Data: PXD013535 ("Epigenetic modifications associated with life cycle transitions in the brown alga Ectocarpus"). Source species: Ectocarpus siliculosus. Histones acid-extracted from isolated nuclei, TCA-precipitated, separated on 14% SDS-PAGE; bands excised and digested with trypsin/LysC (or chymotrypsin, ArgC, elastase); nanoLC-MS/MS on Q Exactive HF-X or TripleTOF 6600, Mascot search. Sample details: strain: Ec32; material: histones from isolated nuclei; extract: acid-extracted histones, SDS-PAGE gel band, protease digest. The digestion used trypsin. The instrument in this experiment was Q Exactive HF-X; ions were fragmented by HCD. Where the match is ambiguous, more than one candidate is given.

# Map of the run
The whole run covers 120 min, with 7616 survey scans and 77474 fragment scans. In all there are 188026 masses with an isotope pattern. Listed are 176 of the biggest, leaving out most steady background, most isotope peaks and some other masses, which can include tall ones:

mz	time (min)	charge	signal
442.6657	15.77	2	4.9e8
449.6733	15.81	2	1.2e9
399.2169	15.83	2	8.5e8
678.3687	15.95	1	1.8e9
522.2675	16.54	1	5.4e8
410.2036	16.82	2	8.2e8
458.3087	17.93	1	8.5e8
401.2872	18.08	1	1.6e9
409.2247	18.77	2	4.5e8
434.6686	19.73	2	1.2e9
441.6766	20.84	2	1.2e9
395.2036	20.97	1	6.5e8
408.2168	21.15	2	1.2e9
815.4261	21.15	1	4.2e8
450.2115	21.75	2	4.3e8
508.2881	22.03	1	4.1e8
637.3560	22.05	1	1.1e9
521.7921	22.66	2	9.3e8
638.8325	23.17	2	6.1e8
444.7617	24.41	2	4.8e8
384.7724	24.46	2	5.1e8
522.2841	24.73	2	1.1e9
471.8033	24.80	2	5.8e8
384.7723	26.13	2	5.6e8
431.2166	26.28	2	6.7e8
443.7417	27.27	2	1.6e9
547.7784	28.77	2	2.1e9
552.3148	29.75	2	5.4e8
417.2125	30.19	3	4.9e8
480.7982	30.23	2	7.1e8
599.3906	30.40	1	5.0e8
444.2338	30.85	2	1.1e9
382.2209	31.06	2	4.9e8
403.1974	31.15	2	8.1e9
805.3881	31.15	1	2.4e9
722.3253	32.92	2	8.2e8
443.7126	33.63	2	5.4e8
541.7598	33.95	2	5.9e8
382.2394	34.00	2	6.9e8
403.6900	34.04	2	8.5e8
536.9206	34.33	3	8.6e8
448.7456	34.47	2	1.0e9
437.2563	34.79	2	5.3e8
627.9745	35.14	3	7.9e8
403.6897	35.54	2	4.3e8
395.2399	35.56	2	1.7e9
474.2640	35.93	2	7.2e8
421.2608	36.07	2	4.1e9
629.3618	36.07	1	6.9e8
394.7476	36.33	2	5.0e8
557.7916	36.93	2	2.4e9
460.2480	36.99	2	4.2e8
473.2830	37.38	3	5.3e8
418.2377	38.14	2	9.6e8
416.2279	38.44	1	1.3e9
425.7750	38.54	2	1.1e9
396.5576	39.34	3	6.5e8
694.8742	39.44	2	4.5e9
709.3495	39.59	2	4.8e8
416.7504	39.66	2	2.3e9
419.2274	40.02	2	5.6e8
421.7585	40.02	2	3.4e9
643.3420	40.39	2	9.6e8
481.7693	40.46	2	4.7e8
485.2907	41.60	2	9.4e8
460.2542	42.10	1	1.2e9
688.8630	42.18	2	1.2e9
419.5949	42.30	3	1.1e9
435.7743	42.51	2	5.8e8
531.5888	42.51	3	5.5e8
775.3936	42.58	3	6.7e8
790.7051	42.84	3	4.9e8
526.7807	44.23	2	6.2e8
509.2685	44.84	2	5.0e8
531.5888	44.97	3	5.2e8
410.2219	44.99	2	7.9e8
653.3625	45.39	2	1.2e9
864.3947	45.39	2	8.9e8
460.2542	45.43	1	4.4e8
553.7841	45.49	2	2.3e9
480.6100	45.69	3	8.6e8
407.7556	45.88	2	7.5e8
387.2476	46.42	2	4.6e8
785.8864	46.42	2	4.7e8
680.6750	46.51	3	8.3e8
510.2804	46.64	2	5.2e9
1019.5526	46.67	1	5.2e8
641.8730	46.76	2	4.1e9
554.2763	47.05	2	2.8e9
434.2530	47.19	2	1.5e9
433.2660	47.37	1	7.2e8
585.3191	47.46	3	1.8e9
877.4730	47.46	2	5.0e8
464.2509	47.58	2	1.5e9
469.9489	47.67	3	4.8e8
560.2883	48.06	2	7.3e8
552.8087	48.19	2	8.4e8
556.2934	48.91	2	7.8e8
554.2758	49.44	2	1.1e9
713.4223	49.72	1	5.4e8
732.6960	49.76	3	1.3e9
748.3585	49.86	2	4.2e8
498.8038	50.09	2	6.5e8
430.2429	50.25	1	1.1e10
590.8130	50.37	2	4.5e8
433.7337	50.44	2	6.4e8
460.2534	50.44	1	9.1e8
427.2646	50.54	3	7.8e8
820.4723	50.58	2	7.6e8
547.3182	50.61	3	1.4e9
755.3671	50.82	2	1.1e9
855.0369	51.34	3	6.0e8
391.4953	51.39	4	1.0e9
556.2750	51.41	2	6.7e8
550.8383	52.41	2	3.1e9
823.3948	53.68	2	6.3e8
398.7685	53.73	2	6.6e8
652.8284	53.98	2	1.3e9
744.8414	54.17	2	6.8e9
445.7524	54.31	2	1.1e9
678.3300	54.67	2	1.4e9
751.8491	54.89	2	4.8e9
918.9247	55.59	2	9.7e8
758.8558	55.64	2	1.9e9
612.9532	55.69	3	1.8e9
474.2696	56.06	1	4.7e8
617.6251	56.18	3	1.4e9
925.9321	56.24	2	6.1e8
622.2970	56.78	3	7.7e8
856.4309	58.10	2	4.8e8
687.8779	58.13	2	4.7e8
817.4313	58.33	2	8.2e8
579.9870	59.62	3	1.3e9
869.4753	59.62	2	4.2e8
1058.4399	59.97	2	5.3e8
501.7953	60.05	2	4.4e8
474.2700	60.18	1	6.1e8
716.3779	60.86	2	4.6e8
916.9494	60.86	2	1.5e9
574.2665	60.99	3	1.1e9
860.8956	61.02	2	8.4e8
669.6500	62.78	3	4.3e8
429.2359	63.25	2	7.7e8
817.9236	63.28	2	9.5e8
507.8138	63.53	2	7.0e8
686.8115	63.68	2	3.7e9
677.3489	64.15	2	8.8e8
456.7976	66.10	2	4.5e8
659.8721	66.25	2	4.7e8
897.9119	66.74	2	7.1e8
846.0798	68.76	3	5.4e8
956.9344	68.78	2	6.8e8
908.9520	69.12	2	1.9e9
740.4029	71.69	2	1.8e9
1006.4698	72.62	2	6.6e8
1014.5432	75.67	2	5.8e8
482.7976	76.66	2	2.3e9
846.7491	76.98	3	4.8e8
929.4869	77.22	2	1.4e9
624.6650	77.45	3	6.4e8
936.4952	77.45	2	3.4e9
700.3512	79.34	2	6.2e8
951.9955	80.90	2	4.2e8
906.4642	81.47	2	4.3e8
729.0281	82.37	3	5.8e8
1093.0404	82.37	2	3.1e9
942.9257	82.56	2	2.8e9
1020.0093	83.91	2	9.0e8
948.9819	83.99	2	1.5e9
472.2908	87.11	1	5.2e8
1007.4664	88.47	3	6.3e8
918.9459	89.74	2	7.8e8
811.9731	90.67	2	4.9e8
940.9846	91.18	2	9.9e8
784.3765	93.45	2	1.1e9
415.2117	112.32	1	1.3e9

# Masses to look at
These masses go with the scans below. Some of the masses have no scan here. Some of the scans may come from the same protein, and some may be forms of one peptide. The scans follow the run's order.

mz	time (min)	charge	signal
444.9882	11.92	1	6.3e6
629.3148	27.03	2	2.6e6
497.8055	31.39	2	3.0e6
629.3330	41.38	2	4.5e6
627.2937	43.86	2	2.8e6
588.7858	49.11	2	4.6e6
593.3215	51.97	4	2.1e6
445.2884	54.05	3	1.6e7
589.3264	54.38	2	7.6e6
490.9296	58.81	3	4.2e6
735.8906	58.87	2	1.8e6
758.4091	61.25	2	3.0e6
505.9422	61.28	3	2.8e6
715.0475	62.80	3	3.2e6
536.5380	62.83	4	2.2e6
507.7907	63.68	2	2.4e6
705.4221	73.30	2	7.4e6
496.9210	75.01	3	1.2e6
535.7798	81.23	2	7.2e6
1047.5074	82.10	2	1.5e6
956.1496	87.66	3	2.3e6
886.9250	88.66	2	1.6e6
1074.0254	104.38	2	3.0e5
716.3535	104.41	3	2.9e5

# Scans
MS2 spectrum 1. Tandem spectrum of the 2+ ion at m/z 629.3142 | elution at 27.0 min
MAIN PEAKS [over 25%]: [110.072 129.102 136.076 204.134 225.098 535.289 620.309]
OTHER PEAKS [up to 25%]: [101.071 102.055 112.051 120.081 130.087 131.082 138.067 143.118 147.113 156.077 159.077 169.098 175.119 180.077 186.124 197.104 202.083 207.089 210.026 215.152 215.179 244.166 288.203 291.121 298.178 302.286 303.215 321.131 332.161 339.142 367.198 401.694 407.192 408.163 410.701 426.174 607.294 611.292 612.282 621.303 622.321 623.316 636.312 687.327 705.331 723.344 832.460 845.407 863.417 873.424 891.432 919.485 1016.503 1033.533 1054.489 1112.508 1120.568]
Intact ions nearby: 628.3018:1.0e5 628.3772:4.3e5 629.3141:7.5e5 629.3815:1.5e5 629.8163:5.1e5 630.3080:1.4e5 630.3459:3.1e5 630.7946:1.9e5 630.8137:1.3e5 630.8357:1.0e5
Proposed peptide: HSNSPLSPAYGK - 99%
Source protein: FAD linked oxidase domain-containing protein (Esi_0523_0007, D7G3R7)
What each peak is:
* 110.072 = Imm-H
* 129.102 = y1-H2O
* 130.087 = y1-NH3
* 136.076 = Imm-Y
* 147.113 = y1
* 169.098 = internal PA
* 186.124 = y2-H2O
* 197.104 = a2
* 202.083 = internal SN
* 204.134 = y2
* 207.089 = b2-H2O
* 225.098 = b2
* 298.178 = internal SPL
* 321.131 = b3-H2O
* 332.161 = internal PAY
* 339.142 = b3
* 367.198 = y3
* 401.694 = b8-H2O++
* 408.163 = b4-H2O
* 410.701 = b8++
* 426.174 = b4
* 535.289 = y5
* 620.309 = prec-H2O++
* 622.321 = y6
* 636.312 = b6
* 705.331 = b7-H2O
* 723.344 = b7
* 832.460 = y8
* 873.424 = b9-H2O
* 891.432 = b9
* 919.485 = y9
* 1016.503 = y10-NH3
* 1033.533 = y10
* 1054.489 = b10
* 1120.568 = y11

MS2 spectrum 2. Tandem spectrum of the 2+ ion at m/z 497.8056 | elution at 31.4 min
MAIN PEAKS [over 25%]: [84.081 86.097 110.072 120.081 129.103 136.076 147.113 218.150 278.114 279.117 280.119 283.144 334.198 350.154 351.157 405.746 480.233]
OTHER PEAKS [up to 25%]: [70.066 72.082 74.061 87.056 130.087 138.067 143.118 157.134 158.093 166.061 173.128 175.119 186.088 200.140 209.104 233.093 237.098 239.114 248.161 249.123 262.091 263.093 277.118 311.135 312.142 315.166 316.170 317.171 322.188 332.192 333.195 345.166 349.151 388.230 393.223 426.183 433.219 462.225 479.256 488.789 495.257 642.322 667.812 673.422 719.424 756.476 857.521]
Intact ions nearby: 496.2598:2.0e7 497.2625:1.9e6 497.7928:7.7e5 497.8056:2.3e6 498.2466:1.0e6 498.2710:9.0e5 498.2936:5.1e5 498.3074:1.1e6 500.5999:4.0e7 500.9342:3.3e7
Proposed peptide: AIHAAIGITK - 99%
Source protein: FAD linked oxidase domain-containing protein (Esi_0523_0007, D7G3R7)
What each peak is:
* 74.061 = Imm-T
* 84.081 = Imm-K-NH3
* 86.097 = Imm-L/I
* 110.072 = Imm-H
* 129.103 = y1-H2O
* 130.087 = y1-NH3
* 147.113 = y1
* 157.134 = a2
* 248.161 = y2
* 322.188 = b3
* 393.223 = b4
* 405.746 = y8++
* 673.422 = y7

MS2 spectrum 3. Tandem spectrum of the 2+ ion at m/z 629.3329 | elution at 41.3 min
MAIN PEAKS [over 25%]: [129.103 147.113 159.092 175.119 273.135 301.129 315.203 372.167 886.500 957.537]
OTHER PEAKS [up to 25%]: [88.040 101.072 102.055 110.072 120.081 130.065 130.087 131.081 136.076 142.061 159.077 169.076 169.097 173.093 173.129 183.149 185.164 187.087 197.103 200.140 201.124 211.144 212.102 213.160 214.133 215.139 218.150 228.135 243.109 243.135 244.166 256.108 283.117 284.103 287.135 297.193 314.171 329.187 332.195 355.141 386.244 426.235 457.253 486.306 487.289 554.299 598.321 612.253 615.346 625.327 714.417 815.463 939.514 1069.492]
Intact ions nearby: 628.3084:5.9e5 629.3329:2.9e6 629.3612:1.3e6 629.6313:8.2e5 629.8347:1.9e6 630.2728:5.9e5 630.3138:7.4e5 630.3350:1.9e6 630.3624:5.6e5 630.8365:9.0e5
Proposed peptide: NWAATVQTAPAK - 99%
Source protein: FAD linked oxidase domain-containing protein (Esi_0523_0007, D7G3R7)
What each peak is:
* 101.072 = Imm-Q
* 129.103 = y1-H2O
* 130.087 = y1-NH3
* 147.113 = y1
* 159.092 = Imm-W
* 169.097 = internal AP
* 173.093 = internal AT
* 200.140 = y2-H2O
* 201.124 = y2-NH3
* 218.150 = y2
* 228.135 = internal VQ
* 273.135 = a2
* 283.117 = b2-H2O
* 284.103 = b2-NH3
* 297.193 = y3-H2O
* 301.129 = b2
* 315.203 = y3
* 355.141 = b3-NH3
* 372.167 = b3
* 386.244 = y4
* 487.289 = y5
* 598.321 = y6-NH3
* 615.346 = y6
* 714.417 = y7
* 815.463 = y8
* 886.500 = y9
* 957.537 = y10

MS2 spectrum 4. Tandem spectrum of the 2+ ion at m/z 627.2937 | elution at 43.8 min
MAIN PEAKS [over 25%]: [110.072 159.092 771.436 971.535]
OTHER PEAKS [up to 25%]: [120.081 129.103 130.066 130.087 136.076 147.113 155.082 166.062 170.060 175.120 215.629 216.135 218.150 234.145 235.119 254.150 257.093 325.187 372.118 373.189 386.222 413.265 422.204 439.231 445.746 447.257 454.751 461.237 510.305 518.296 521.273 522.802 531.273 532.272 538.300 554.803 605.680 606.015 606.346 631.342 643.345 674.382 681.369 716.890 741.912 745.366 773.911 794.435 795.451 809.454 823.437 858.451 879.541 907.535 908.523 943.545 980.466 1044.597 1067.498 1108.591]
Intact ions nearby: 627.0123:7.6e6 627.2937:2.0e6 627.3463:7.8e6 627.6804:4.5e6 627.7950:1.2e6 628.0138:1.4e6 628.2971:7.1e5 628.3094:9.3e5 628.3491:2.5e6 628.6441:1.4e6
Proposed peptide: WSDAYVAGADAK - 99%
Source protein: FAD linked oxidase domain-containing protein (Esi_0523_0007, D7G3R7)
What each peak is:
* 129.103 = y1-H2O
* 130.087 = y1-NH3
* 136.076 = Imm-Y
* 147.113 = y1
* 159.092 = Imm-W
* 218.150 = y2
* 461.237 = y5
* 532.272 = y6
* 631.342 = y7
* 980.466 = y10
* 1067.498 = y11
Probable co-eluting peptide: RQM(+15.99)VVDIIHPGVANVSK (3+, m/z 627.01): y2 234.145, y4 447.257, y5 518.296, b4 531.273, y7 674.382, b6 745.366, y8 771.436, b7 858.451, b8 971.535, b9 1108.591

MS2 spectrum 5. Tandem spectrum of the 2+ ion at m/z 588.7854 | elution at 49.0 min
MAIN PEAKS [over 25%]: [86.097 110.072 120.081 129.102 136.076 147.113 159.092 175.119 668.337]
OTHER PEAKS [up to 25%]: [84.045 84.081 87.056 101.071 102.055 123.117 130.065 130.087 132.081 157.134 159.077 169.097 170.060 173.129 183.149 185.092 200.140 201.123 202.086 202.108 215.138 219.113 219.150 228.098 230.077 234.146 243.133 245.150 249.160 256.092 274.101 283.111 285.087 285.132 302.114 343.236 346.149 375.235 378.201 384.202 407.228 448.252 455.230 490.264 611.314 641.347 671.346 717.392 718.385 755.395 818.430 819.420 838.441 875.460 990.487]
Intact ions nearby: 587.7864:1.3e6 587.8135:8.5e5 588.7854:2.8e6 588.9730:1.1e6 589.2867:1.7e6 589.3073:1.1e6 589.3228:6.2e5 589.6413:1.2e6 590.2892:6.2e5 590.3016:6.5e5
Proposed peptide: WDGTQVDLSR - 99%
Source protein: FAD linked oxidase domain-containing protein (Esi_0523_0007, D7G3R7)
What each peak is:
* 84.045 = Imm-Q-NH3
* 86.097 = Imm-L/I
* 101.071 = Imm-Q
* 159.092 = Imm-W
* 175.119 = y1
* 302.114 = b2
* 375.235 = y3
* 490.264 = y4
* 717.392 = y6
* 875.460 = y8
* 990.487 = y9

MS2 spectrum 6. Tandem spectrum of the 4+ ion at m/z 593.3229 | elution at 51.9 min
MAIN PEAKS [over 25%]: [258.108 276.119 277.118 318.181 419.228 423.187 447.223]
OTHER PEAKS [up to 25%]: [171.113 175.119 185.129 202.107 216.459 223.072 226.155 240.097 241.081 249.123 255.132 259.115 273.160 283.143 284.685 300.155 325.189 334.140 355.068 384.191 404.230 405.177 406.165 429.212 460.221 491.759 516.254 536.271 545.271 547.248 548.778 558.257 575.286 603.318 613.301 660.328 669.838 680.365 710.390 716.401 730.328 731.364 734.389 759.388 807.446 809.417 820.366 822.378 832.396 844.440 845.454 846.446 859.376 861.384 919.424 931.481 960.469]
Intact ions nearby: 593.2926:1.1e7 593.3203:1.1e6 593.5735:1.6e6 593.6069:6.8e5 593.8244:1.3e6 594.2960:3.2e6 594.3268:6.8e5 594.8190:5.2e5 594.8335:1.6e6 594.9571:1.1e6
Proposed peptide: ARDLFLEHNELPKPGGPNPLR - 90%
Source protein: FAD linked oxidase domain-containing protein (Esi_0523_0007, D7G3R7)
What each peak is:
* 175.119 = y1
* 404.230 = y8++
* 491.759 = b8++
* 548.778 = b9++
* 603.318 = b5
* 613.301 = b10++
* 669.838 = b11++
* 710.390 = y7
* 716.401 = b6
* 807.446 = y8
* 845.454 = b7
Probable co-eluting peptide: AAISIALNEER (2+, m/z 593.82): y4 547.248, y5 660.328, y6 731.364, y8 931.481

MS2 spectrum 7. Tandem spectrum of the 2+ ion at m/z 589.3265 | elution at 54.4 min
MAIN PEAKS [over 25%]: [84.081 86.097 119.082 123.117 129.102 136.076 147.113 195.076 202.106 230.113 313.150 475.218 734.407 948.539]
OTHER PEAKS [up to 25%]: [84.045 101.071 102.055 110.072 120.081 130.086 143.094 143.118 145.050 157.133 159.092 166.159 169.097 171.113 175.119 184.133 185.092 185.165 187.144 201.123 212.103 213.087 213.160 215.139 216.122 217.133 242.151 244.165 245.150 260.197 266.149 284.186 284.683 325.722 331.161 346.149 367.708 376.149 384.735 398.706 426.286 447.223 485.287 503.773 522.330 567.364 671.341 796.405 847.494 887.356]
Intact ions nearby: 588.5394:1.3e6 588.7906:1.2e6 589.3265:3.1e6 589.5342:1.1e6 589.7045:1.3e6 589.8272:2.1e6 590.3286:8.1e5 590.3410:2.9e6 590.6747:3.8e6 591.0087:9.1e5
Proposed peptide: TQTLPDYVIK - 99%
Source protein: FAD linked oxidase domain-containing protein (Esi_0523_0007, D7G3R7)
What each peak is:
* 84.045 = Imm-Q-NH3
* 84.081 = Imm-K-NH3
* 86.097 = Imm-L/I
* 101.071 = Imm-Q
* 129.102 = y1-H2O
* 130.086 = y1-NH3
* 136.076 = Imm-Y
* 147.113 = y1
* 212.103 = b2-H2O
* 213.087 = b2-NH3
* 230.113 = b2
* 260.197 = y2
* 313.150 = b3-H2O
* 331.161 = b3
* 367.708 = y6++
* 376.149 = internal PDY
* 475.218 = internal PDYV
* 522.330 = y4
* 734.407 = y6
* 847.494 = y7
* 948.539 = y8

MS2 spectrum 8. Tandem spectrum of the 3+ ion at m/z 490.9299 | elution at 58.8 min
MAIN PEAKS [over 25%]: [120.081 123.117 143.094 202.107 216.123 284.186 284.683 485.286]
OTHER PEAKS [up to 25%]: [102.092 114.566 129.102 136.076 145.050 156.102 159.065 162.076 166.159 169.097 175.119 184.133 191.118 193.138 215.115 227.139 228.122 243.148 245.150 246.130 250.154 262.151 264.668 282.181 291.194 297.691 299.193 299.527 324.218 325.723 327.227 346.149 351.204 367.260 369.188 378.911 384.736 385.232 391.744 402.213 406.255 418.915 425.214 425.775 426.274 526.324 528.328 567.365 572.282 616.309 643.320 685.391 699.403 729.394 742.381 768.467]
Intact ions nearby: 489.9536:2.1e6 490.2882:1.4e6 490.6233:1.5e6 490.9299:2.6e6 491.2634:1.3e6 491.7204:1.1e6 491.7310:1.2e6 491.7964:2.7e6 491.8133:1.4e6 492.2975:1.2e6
Proposed peptide: FGDKPALVAFYSR - 99%
Source protein: FAD linked oxidase domain-containing protein (Esi_0523_0007, D7G3R7)
What each peak is:
* 120.081 = Imm-F
* 136.076 = Imm-Y
* 175.119 = y1
* 262.151 = y2
* 425.214 = y3
* 572.282 = y4
* 616.309 = b6
* 643.320 = y5
* 729.394 = b7
* 742.381 = y6

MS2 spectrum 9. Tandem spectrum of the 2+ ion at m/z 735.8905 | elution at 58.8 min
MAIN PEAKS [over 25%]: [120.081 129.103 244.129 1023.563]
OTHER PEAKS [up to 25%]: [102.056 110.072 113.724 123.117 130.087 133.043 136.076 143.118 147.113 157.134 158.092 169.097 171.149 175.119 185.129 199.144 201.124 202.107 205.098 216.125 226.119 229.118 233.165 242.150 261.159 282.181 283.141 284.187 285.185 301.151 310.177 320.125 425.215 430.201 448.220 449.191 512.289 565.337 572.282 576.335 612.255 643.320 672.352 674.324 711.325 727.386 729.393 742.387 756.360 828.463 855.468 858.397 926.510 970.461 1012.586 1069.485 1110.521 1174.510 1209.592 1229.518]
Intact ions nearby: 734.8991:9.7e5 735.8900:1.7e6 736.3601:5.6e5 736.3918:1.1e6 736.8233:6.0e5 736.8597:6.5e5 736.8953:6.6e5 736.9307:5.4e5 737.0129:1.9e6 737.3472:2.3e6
Same neutral mass as scan 8, at another charge and at about the same time. Shared peaks include that scan's b7, y1, y3, y4, y5 and y6.
Proposed peptide: FGDKPALVAFYSR - 99%
Source protein: FAD linked oxidase domain-containing protein (Esi_0523_0007, D7G3R7)
What each peak is:
* 120.081 = Imm-F
* 136.076 = Imm-Y
* 157.134 = internal AL-CO
* 158.092 = y1-NH3
* 169.097 = internal PA
* 175.119 = y1
* 185.129 = internal AL
* 205.098 = b2
* 244.129 = internal DK
* 282.181 = internal PAL
* 301.151 = internal GDK
* 320.125 = b3
* 425.215 = y3
* 448.220 = b4
* 512.289 = y9++
* 572.282 = y4
* 576.335 = y10++
* 643.320 = y5
* 727.386 = prec-NH3++
* 729.393 = b7
* 742.387 = y6
* 828.463 = b8
* 855.468 = y7
* 926.510 = y8
* 1023.563 = y9

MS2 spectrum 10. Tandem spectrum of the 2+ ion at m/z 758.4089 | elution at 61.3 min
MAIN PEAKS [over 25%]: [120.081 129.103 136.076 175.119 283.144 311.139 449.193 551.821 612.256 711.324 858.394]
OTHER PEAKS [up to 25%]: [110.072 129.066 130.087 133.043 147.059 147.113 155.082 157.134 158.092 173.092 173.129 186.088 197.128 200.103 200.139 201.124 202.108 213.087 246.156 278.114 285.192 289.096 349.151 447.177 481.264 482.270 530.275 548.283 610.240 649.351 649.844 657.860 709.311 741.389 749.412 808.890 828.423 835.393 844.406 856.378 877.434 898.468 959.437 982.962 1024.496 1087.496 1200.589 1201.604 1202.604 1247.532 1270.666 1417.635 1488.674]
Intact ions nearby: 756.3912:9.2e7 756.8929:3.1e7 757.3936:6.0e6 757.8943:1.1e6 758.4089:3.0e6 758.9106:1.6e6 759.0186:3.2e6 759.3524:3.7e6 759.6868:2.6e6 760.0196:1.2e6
Proposed peptide: SIRDVQEILSEAR - 90%
Source protein: FAD linked oxidase domain-containing protein (Esi_0523_0007, D7G3R7)
What each peak is:
* 158.092 = y1-NH3
* 173.129 = a2
* 175.119 = y1
* 201.124 = b2
* 246.156 = y2
* 649.351 = y11-H2O++
* 649.844 = y11-NH3++
* 749.412 = prec-H2O++
* 828.423 = b7
* 1270.666 = b11

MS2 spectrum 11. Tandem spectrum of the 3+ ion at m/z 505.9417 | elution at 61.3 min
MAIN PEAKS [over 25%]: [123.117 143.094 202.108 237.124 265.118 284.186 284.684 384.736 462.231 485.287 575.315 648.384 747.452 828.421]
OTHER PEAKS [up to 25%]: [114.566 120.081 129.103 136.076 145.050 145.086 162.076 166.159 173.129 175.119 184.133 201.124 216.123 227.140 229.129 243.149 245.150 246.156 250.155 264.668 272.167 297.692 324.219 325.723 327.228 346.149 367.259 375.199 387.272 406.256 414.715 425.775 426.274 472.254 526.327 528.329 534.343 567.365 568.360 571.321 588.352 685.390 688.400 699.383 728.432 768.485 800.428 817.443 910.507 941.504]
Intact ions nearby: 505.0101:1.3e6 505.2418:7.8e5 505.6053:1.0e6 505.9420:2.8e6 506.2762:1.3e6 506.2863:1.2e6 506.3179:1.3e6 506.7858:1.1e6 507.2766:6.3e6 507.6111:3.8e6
Same neutral mass as scan 10, at another charge and at about the same time. Shared peaks include scan 10's b2, b7, y1 and y2.
Proposed peptide: SIRDVQEILSEAR - 99%
Source protein: FAD linked oxidase domain-containing protein (Esi_0523_0007, D7G3R7)
What each peak is:
* 173.129 = a2
* 175.119 = y1
* 201.124 = b2
* 229.129 = y2-NH3
* 246.156 = y2
* 375.199 = y3
* 414.715 = b7++
* 462.231 = y4
* 472.254 = b4
* 571.321 = b5
* 575.315 = y5
* 688.400 = y6
* 699.383 = b6
* 800.428 = a7
* 817.443 = y7
* 828.421 = b7
* 941.504 = b8

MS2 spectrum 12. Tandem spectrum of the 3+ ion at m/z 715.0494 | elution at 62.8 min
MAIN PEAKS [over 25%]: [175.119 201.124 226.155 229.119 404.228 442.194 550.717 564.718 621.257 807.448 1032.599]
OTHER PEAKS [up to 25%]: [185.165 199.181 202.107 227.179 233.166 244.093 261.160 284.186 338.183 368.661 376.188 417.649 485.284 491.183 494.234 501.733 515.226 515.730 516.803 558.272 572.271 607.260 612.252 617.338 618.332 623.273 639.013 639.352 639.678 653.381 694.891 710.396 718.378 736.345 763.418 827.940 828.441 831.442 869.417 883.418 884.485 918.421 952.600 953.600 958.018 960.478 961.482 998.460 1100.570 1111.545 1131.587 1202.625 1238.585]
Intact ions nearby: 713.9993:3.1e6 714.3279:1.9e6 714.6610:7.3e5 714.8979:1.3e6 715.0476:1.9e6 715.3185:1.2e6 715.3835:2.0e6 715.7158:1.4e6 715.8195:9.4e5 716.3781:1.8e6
Compared with scan 6, this peptide measures about 227.14 Da lighter. Recurring here: that scan's y1, y7, y8 and y8++. Shifted by that mass: that scan's b5 to 376.188 (b3 here).
Proposed peptide: DLFLEHNELPKPGGPNPLR - 99%
Source protein: FAD linked oxidase domain-containing protein (Esi_0523_0007, D7G3R7)
What each peak is:
* 175.119 = y1
* 201.124 = a2
* 229.119 = b2
* 376.188 = b3
* 404.228 = y8++
* 494.234 = internal LEHN
* 516.803 = y10++
* 639.013 = y17+++
* 639.352 = y17+++ isotope
* 653.381 = y6
* 694.891 = y13++
* 710.396 = y7
* 763.418 = y14++
* 807.448 = y8
* 827.940 = y15++
* 828.441 = y15++ isotope
* 869.417 = b7
* 884.485 = y16++
* 958.018 = y17++
* 998.460 = b8
* 1032.599 = y10
* 1111.545 = b9

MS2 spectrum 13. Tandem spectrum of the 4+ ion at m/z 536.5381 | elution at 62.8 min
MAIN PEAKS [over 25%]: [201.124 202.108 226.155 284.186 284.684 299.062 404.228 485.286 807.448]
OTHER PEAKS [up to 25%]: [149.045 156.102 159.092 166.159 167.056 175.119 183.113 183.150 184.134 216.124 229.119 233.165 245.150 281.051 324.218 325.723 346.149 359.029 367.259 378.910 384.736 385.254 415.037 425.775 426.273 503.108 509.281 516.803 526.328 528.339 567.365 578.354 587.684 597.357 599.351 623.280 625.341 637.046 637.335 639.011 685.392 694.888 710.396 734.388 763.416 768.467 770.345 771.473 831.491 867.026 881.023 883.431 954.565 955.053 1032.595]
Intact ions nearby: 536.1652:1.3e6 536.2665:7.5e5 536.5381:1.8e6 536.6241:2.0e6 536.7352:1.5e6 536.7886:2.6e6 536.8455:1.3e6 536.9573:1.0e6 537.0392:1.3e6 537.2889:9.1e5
Same neutral mass as scan 12, at another charge and at about the same time. The peaks in common include that scan's y7, y8, y8++, y10, y10++, y13++, y14++ and y17+++.
Proposed peptide: DLFLEHNELPKPGGPNPLR - 90%
Source protein: FAD linked oxidase domain-containing protein (Esi_0523_0007, D7G3R7)
What each peak is:
* 175.119 = y1
* 201.124 = a2
* 229.119 = b2
* 385.254 = y3
* 404.228 = y8++
* 509.281 = y14+++
* 516.803 = y10++
* 639.011 = y17+++
* 694.888 = y13++
* 710.396 = y7
* 763.416 = y14++
* 807.448 = y8
* 1032.595 = y10

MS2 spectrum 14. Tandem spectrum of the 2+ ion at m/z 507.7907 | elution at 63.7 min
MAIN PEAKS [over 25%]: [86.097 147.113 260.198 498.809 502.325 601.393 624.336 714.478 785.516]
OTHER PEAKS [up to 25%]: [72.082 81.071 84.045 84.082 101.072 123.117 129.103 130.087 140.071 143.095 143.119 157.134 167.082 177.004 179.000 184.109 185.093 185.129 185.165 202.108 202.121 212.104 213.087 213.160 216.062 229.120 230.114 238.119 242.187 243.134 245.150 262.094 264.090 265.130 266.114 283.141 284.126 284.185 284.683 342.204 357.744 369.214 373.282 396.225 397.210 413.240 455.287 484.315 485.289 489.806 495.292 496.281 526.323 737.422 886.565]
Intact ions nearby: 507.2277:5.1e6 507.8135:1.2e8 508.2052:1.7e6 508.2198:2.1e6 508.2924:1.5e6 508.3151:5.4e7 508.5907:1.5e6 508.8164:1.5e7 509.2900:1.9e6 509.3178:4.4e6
Proposed peptide: VADAWLAIR - 50%
Source protein: FAD linked oxidase domain-containing protein (Esi_0523_0007, D7G3R7), if the peptide is right
What each peak is:
* 72.082 = Imm-V
* 86.097 = Imm-L/I
* 143.119 = a2
Probable co-eluting peptide: QTALVELLK (2+, m/z 507.81): y1 147.113, b2 230.114, y2 260.198, y3 373.282, y4 502.325, y5 601.393, y6 714.478, y7 785.516, y8 886.565

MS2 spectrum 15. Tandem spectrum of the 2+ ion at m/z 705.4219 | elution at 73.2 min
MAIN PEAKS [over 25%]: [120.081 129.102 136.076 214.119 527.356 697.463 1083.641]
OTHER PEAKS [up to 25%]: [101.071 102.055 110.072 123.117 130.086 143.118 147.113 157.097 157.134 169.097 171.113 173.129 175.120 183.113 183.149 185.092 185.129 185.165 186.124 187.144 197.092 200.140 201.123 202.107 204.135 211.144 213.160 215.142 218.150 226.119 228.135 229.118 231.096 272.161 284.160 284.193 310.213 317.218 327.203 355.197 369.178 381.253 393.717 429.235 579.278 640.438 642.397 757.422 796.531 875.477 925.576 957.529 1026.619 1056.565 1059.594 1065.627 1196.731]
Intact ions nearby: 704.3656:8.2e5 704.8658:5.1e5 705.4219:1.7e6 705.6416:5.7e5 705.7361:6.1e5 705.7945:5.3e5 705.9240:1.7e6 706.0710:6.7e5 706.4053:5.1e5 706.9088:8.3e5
Proposed peptide: VNLGTEVGLPLVAK - 99%
Source protein: FAD linked oxidase domain-containing protein (Esi_0523_0007, D7G3R7)
What each peak is:
* 102.055 = Imm-E
* 129.102 = y1-H2O
* 130.086 = y1-NH3
* 143.118 = internal LG-CO
* 147.113 = y1
* 157.097 = internal VG
* 171.113 = internal LG
* 183.149 = internal LP-CO
* 185.165 = internal LV-CO
* 186.124 = a2
* 197.092 = b2-NH3
* 200.140 = y2-H2O
* 201.123 = y2-NH3
* 211.144 = internal LP
* 213.160 = internal LV
* 214.119 = b2
* 218.150 = y2
* 228.135 = internal NL
* 229.118 = internal EV
* 231.096 = internal TE
* 272.161 = internal LGT
* 310.213 = internal PLV
* 317.218 = y3
* 327.203 = b3
* 381.253 = internal GLPL
* 527.356 = y5
* 640.438 = y6
* 697.463 = y7
* 796.531 = y8
* 925.576 = y9
* 1026.619 = y10
* 1065.627 = y11-H2O
* 1083.641 = y11
* 1196.731 = y12

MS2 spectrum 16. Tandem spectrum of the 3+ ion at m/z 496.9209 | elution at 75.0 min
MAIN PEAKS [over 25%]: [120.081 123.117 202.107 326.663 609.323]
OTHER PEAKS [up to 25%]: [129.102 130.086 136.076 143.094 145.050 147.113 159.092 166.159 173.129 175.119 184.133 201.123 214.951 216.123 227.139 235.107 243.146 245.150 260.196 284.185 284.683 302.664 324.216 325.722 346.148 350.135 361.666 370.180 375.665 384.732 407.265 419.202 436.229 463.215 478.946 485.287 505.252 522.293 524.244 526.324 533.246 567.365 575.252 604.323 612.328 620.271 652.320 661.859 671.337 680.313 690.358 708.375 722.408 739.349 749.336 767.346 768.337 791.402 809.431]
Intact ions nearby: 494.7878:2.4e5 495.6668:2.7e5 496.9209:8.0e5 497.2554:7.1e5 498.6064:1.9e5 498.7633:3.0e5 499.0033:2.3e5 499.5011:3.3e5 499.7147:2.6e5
Proposed peptide: FDRNFSISDFLK - 99%
Source protein: FAD linked oxidase domain-containing protein (Esi_0523_0007, D7G3R7)
What each peak is:
* 120.081 = Imm-F
* 129.102 = y1-H2O
* 130.086 = y1-NH3
* 147.113 = y1
* 235.107 = a2
* 260.196 = y2
* 350.135 = internal SDF
* 375.665 = b6-NH3++
* 407.265 = y3
* 419.202 = b3
* 463.215 = internal ISDF
* 505.252 = a4
* 522.293 = y4
* 533.246 = b4
* 609.323 = y5
* 652.320 = a5
* 671.337 = y11++
* 680.313 = b5
* 722.408 = y6
* 739.349 = a6
* 749.336 = b6-H2O
* 767.346 = b6
* 809.431 = y7

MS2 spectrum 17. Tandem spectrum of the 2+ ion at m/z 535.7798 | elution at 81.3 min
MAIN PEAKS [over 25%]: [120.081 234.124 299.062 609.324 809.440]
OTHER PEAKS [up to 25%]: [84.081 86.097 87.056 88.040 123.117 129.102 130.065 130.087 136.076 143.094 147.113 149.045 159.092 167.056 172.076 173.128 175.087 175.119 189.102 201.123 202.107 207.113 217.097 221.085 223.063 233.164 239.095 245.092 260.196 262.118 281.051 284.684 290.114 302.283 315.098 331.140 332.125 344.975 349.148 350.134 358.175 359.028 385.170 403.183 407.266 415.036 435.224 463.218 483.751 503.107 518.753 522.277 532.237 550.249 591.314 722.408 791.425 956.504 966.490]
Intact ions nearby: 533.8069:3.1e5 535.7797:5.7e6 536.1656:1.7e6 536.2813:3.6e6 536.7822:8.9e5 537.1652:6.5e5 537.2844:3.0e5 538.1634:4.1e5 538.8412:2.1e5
Compared with scan 16, this peptide measures about 418.20 Da lighter. The peaks in common include scan 16's y1, y2, y3, y5, y6 and y7. Moved by the same mass: scan 16's b5 to 262.118 (b2 here), b6 to 349.148 (b3 here).
Proposed peptide: NFSISDFLK - 99%
Source protein: FAD linked oxidase domain-containing protein (Esi_0523_0007, D7G3R7)
What each peak is:
* 84.081 = Imm-K-NH3
* 86.097 = Imm-L/I
* 87.056 = a1
* 88.040 = Imm-D
* 120.081 = Imm-F
* 129.102 = y1-H2O
* 130.087 = y1-NH3
* 147.113 = y1
* 173.128 = internal SI-CO
* 201.123 = internal SI
* 234.124 = a2
* 245.092 = b2-NH3
* 260.196 = y2
* 262.118 = b2
* 331.140 = b3-H2O
* 332.125 = b3-NH3
* 349.148 = b3
* 350.134 = internal SDF
* 403.183 = internal SISD
* 407.266 = y3
* 435.224 = internal FSIS
* 463.218 = internal ISDF
* 532.237 = b5-NH3
* 591.314 = y5-H2O
* 609.324 = y5
* 722.408 = y6
* 791.425 = y7-H2O
* 809.440 = y7
* 956.504 = y8

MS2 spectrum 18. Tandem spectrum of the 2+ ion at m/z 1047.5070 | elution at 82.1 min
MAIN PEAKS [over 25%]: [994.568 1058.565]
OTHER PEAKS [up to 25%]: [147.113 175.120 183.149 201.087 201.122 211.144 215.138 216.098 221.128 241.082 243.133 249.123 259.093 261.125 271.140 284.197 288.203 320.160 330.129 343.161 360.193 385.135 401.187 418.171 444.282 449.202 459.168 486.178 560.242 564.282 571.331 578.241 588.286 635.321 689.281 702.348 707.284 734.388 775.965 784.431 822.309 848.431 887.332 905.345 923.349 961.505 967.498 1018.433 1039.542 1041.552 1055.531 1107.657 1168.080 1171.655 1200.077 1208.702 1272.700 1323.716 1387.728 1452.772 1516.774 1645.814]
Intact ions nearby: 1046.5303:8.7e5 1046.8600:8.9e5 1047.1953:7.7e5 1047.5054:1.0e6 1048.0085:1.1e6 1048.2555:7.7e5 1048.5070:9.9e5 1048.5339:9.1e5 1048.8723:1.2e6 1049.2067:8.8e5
Proposed peptide: TFAEEEDTLPLNVAM(+15.99)ELR - 99%
Source protein: FAD linked oxidase domain-containing protein (Esi_0523_0007, D7G3R7)
What each peak is:
* 175.120 = y1
* 183.149 = internal LP-CO
* 201.087 = internal AE
* 211.144 = internal LP
* 215.138 = internal TL
* 221.128 = a2
* 241.082 = internal EE-H2O
* 243.133 = internal EL
* 249.123 = b2
* 259.093 = internal EE
* 288.203 = y2
* 320.160 = b3
* 330.129 = internal AEE
* 449.202 = b4
* 560.242 = b5-H2O
* 564.282 = y4
* 578.241 = b5
* 635.321 = y5
* 689.281 = b6-H2O
* 707.284 = b6
* 734.388 = y6
* 784.431 = y7-CH4SO
* 822.309 = b7
* 848.431 = y7
* 905.345 = b8-H2O
* 961.505 = y8
* 994.568 = y9-CH4SO
* 1018.433 = b9-H2O
* 1041.552 = y9-NH3
* 1058.565 = y9
* 1107.657 = y10-CH4SO
* 1171.655 = y10
* 1208.702 = y11-CH4SO
* 1272.700 = y11
* 1387.728 = y12
* 1452.772 = y13-CH4SO
* 1516.774 = y13
* 1645.814 = y14

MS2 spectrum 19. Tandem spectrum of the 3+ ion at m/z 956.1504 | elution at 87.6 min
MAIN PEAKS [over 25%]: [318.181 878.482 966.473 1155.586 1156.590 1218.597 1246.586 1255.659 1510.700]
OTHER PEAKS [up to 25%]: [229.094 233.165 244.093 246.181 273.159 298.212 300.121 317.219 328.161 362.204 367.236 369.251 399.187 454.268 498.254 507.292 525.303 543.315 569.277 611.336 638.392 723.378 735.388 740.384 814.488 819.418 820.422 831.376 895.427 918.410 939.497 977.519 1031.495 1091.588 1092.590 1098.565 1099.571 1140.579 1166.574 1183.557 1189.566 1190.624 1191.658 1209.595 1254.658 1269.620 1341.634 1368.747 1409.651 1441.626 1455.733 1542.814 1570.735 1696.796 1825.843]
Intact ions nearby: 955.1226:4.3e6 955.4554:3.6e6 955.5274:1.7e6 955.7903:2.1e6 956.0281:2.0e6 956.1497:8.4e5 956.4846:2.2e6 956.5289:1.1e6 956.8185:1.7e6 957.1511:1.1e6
Proposed peptide: GLFLPSDVVLESVTYGGTISSAC(+71.04)HGTGK - 35%
Source protein: FAD linked oxidase domain-containing protein (Esi_0523_0007, D7G3R7), if the peptide is right
What each peak is:
* 300.121 = internal PSD
* 318.181 = b3
* 362.204 = y4
* 399.187 = internal PSDV
* 498.254 = internal PSDVV
* 831.376 = y8
* 918.410 = y9
* 1031.495 = y10
* 1189.566 = y12
* 1209.595 = y24-H2O++
* 1218.597 = y24++
* 1246.586 = y13
* 1409.651 = y14
* 1510.700 = y15
* 1696.796 = y17
* 1825.843 = y18

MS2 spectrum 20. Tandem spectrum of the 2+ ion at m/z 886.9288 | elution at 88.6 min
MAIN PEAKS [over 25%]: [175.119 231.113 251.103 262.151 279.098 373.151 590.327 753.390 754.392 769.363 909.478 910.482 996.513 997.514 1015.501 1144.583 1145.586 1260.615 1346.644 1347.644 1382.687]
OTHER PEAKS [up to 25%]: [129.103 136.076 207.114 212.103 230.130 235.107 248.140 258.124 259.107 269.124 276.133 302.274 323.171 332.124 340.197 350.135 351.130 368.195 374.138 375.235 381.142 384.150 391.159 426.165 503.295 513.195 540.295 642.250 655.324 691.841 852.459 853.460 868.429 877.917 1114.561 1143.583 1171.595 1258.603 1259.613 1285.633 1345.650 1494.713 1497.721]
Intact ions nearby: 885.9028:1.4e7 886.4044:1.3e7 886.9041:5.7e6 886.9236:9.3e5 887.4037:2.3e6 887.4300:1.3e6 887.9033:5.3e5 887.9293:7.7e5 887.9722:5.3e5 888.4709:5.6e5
Proposed peptide: QFDPNGVFVNDFFAR - 90%
Source protein: FAD linked oxidase domain-containing protein (Esi_0523_0007, D7G3R7)
What each peak is:
* 175.119 = y1
* 248.140 = a2
* 258.124 = b2-H2O
* 259.107 = b2-NH3
* 269.124 = internal PNG
* 276.133 = b2
* 368.195 = internal PNGV
* 373.151 = b3-H2O
* 374.138 = b3-NH3
* 384.150 = internal DPNG
* 391.159 = b3
* 540.295 = y4
* 642.250 = b6-NH3
* 655.324 = y5
* 691.841 = y12++
* 769.363 = y6
* 868.429 = y7
* 877.917 = prec-H2O++
* 1015.501 = y8
* 1114.561 = y9
* 1171.595 = y10
* 1285.633 = y11
* 1382.687 = y12
* 1497.721 = y13

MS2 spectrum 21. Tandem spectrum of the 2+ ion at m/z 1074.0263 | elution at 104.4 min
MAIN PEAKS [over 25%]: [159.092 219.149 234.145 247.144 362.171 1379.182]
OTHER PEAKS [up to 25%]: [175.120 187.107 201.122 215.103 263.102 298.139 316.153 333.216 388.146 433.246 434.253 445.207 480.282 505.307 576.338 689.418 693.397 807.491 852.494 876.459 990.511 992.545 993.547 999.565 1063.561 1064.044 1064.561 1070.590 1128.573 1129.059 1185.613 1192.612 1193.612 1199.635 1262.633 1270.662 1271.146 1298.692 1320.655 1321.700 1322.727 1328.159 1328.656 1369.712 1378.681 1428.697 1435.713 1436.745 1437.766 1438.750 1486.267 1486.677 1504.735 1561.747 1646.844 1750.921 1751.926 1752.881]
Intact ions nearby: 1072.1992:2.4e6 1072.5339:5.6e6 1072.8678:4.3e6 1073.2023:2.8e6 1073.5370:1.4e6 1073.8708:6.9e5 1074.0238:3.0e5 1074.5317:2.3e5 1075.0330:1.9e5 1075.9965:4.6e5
Proposed peptide: EAWNGGYAVEAFYLAASSLK - 98%
Source protein: FAD linked oxidase domain-containing protein (Esi_0523_0007, D7G3R7)
What each peak is:
* 159.092 = Imm-W
* 434.253 = y4
* 505.307 = y5
* 576.338 = y6
* 689.418 = y7
* 852.494 = y8
* 999.565 = y9
* 1070.590 = y10
* 1199.635 = y11
* 1298.692 = y12
* 1369.712 = y13
* 1646.844 = y16

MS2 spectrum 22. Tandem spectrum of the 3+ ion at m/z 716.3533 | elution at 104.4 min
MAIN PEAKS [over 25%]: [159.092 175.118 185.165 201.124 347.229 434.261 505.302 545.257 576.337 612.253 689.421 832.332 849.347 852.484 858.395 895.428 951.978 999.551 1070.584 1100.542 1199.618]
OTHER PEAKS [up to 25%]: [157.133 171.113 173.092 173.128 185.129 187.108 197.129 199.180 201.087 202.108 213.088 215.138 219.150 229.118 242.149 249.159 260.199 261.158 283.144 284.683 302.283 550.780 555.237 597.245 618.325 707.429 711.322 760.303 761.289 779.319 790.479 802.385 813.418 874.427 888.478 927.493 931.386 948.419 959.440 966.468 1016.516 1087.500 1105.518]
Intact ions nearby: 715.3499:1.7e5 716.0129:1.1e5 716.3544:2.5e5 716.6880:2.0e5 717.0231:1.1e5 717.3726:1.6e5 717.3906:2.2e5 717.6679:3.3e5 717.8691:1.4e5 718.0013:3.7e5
The same neutral mass as scan 21, at another charge and at about the same time. Recurring here: scan 21's y4, y5, y6, y7, y8, y9, y10 and y11.
Proposed peptide: EAWNGGYAVEAFYLAASSLK - 99%
Source protein: FAD linked oxidase domain-containing protein (Esi_0523_0007, D7G3R7)
What each peak is:
* 157.133 = internal LA-CO
* 159.092 = Imm-W
* 171.113 = internal AV
* 173.092 = a2
* 173.128 = internal SL-CO
* 185.129 = internal LA
* 201.087 = b2
* 201.124 = internal SL
* 229.118 = internal VE
* 260.199 = y2
* 347.229 = y3
* 434.261 = y4
* 505.302 = y5
* 576.337 = y6
* 597.245 = b6-H2O
* 689.421 = y7
* 760.303 = b7-H2O
* 761.289 = b7-NH3
* 832.332 = b8-NH3
* 849.347 = b8
* 852.484 = y8
* 931.386 = b9-NH3
* 948.419 = b9
* 999.551 = y9
* 1070.584 = y10
* 1199.618 = y11

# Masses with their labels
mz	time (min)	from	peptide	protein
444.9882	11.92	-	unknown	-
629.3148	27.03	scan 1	HSNSPLSPAYGK	FAD linked oxidase domain-containing protein (D7G3R7)
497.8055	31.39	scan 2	AIHAAIGITK	FAD linked oxidase domain-containing protein (D7G3R7)
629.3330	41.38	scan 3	NWAATVQTAPAK	FAD linked oxidase domain-containing protein (D7G3R7)
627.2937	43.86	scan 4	WSDAYVAGADAK	FAD linked oxidase domain-containing protein (D7G3R7)
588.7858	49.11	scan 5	WDGTQVDLSR	FAD linked oxidase domain-containing protein (D7G3R7)
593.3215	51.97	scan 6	ARDLFLEHNELPKPGGPNPLR	FAD linked oxidase domain-containing protein (D7G3R7)
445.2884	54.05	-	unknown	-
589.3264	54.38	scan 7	TQTLPDYVIK	FAD linked oxidase domain-containing protein (D7G3R7)
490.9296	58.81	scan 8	FGDKPALVAFYSR	FAD linked oxidase domain-containing protein (D7G3R7)
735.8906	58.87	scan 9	FGDKPALVAFYSR	FAD linked oxidase domain-containing protein (D7G3R7)
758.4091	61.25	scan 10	SIRDVQEILSEAR	FAD linked oxidase domain-containing protein (D7G3R7)
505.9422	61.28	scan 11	SIRDVQEILSEAR	FAD linked oxidase domain-containing protein (D7G3R7)
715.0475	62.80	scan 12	DLFLEHNELPKPGGPNPLR	FAD linked oxidase domain-containing protein (D7G3R7)
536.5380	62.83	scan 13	DLFLEHNELPKPGGPNPLR	FAD linked oxidase domain-containing protein (D7G3R7)
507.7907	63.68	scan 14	VADAWLAIR (uncertain)	FAD linked oxidase domain-containing protein (D7G3R7), if the peptide is right
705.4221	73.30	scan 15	VNLGTEVGLPLVAK	FAD linked oxidase domain-containing protein (D7G3R7)
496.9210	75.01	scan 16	FDRNFSISDFLK	FAD linked oxidase domain-containing protein (D7G3R7)
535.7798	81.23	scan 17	NFSISDFLK	FAD linked oxidase domain-containing protein (D7G3R7)
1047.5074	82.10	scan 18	TFAEEEDTLPLNVAM(+15.99)ELR	FAD linked oxidase domain-containing protein (D7G3R7)
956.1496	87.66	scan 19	GLFLPSDVVLESVTYGGTISSAC(+71.04)HGTGK (only a guess)	FAD linked oxidase domain-containing protein (D7G3R7), if the peptide is right
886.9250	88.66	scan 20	QFDPNGVFVNDFFAR	FAD linked oxidase domain-containing protein (D7G3R7)
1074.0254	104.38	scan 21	EAWNGGYAVEAFYLAASSLK	FAD linked oxidase domain-containing protein (D7G3R7)
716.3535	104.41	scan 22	EAWNGGYAVEAFYLAASSLK	FAD linked oxidase domain-containing protein (D7G3R7)

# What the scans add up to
- Scans 1, 2, 3, 4, 5, 6, 7, 8, 9, 10, 11, 12, 13, 15, 16, 17, 18, 20, 21 and 22: 16 peptides of FAD linked oxidase domain-containing protein (Esi_0523_0007, D7G3R7). These scans cover residues 74-85, 91-103, 203-212, 218-227, 270-310, 361-399, 456-483, 487-498, 547-558 and 576-590 of its 594 residues. Scans 14 and 19 may belong here too.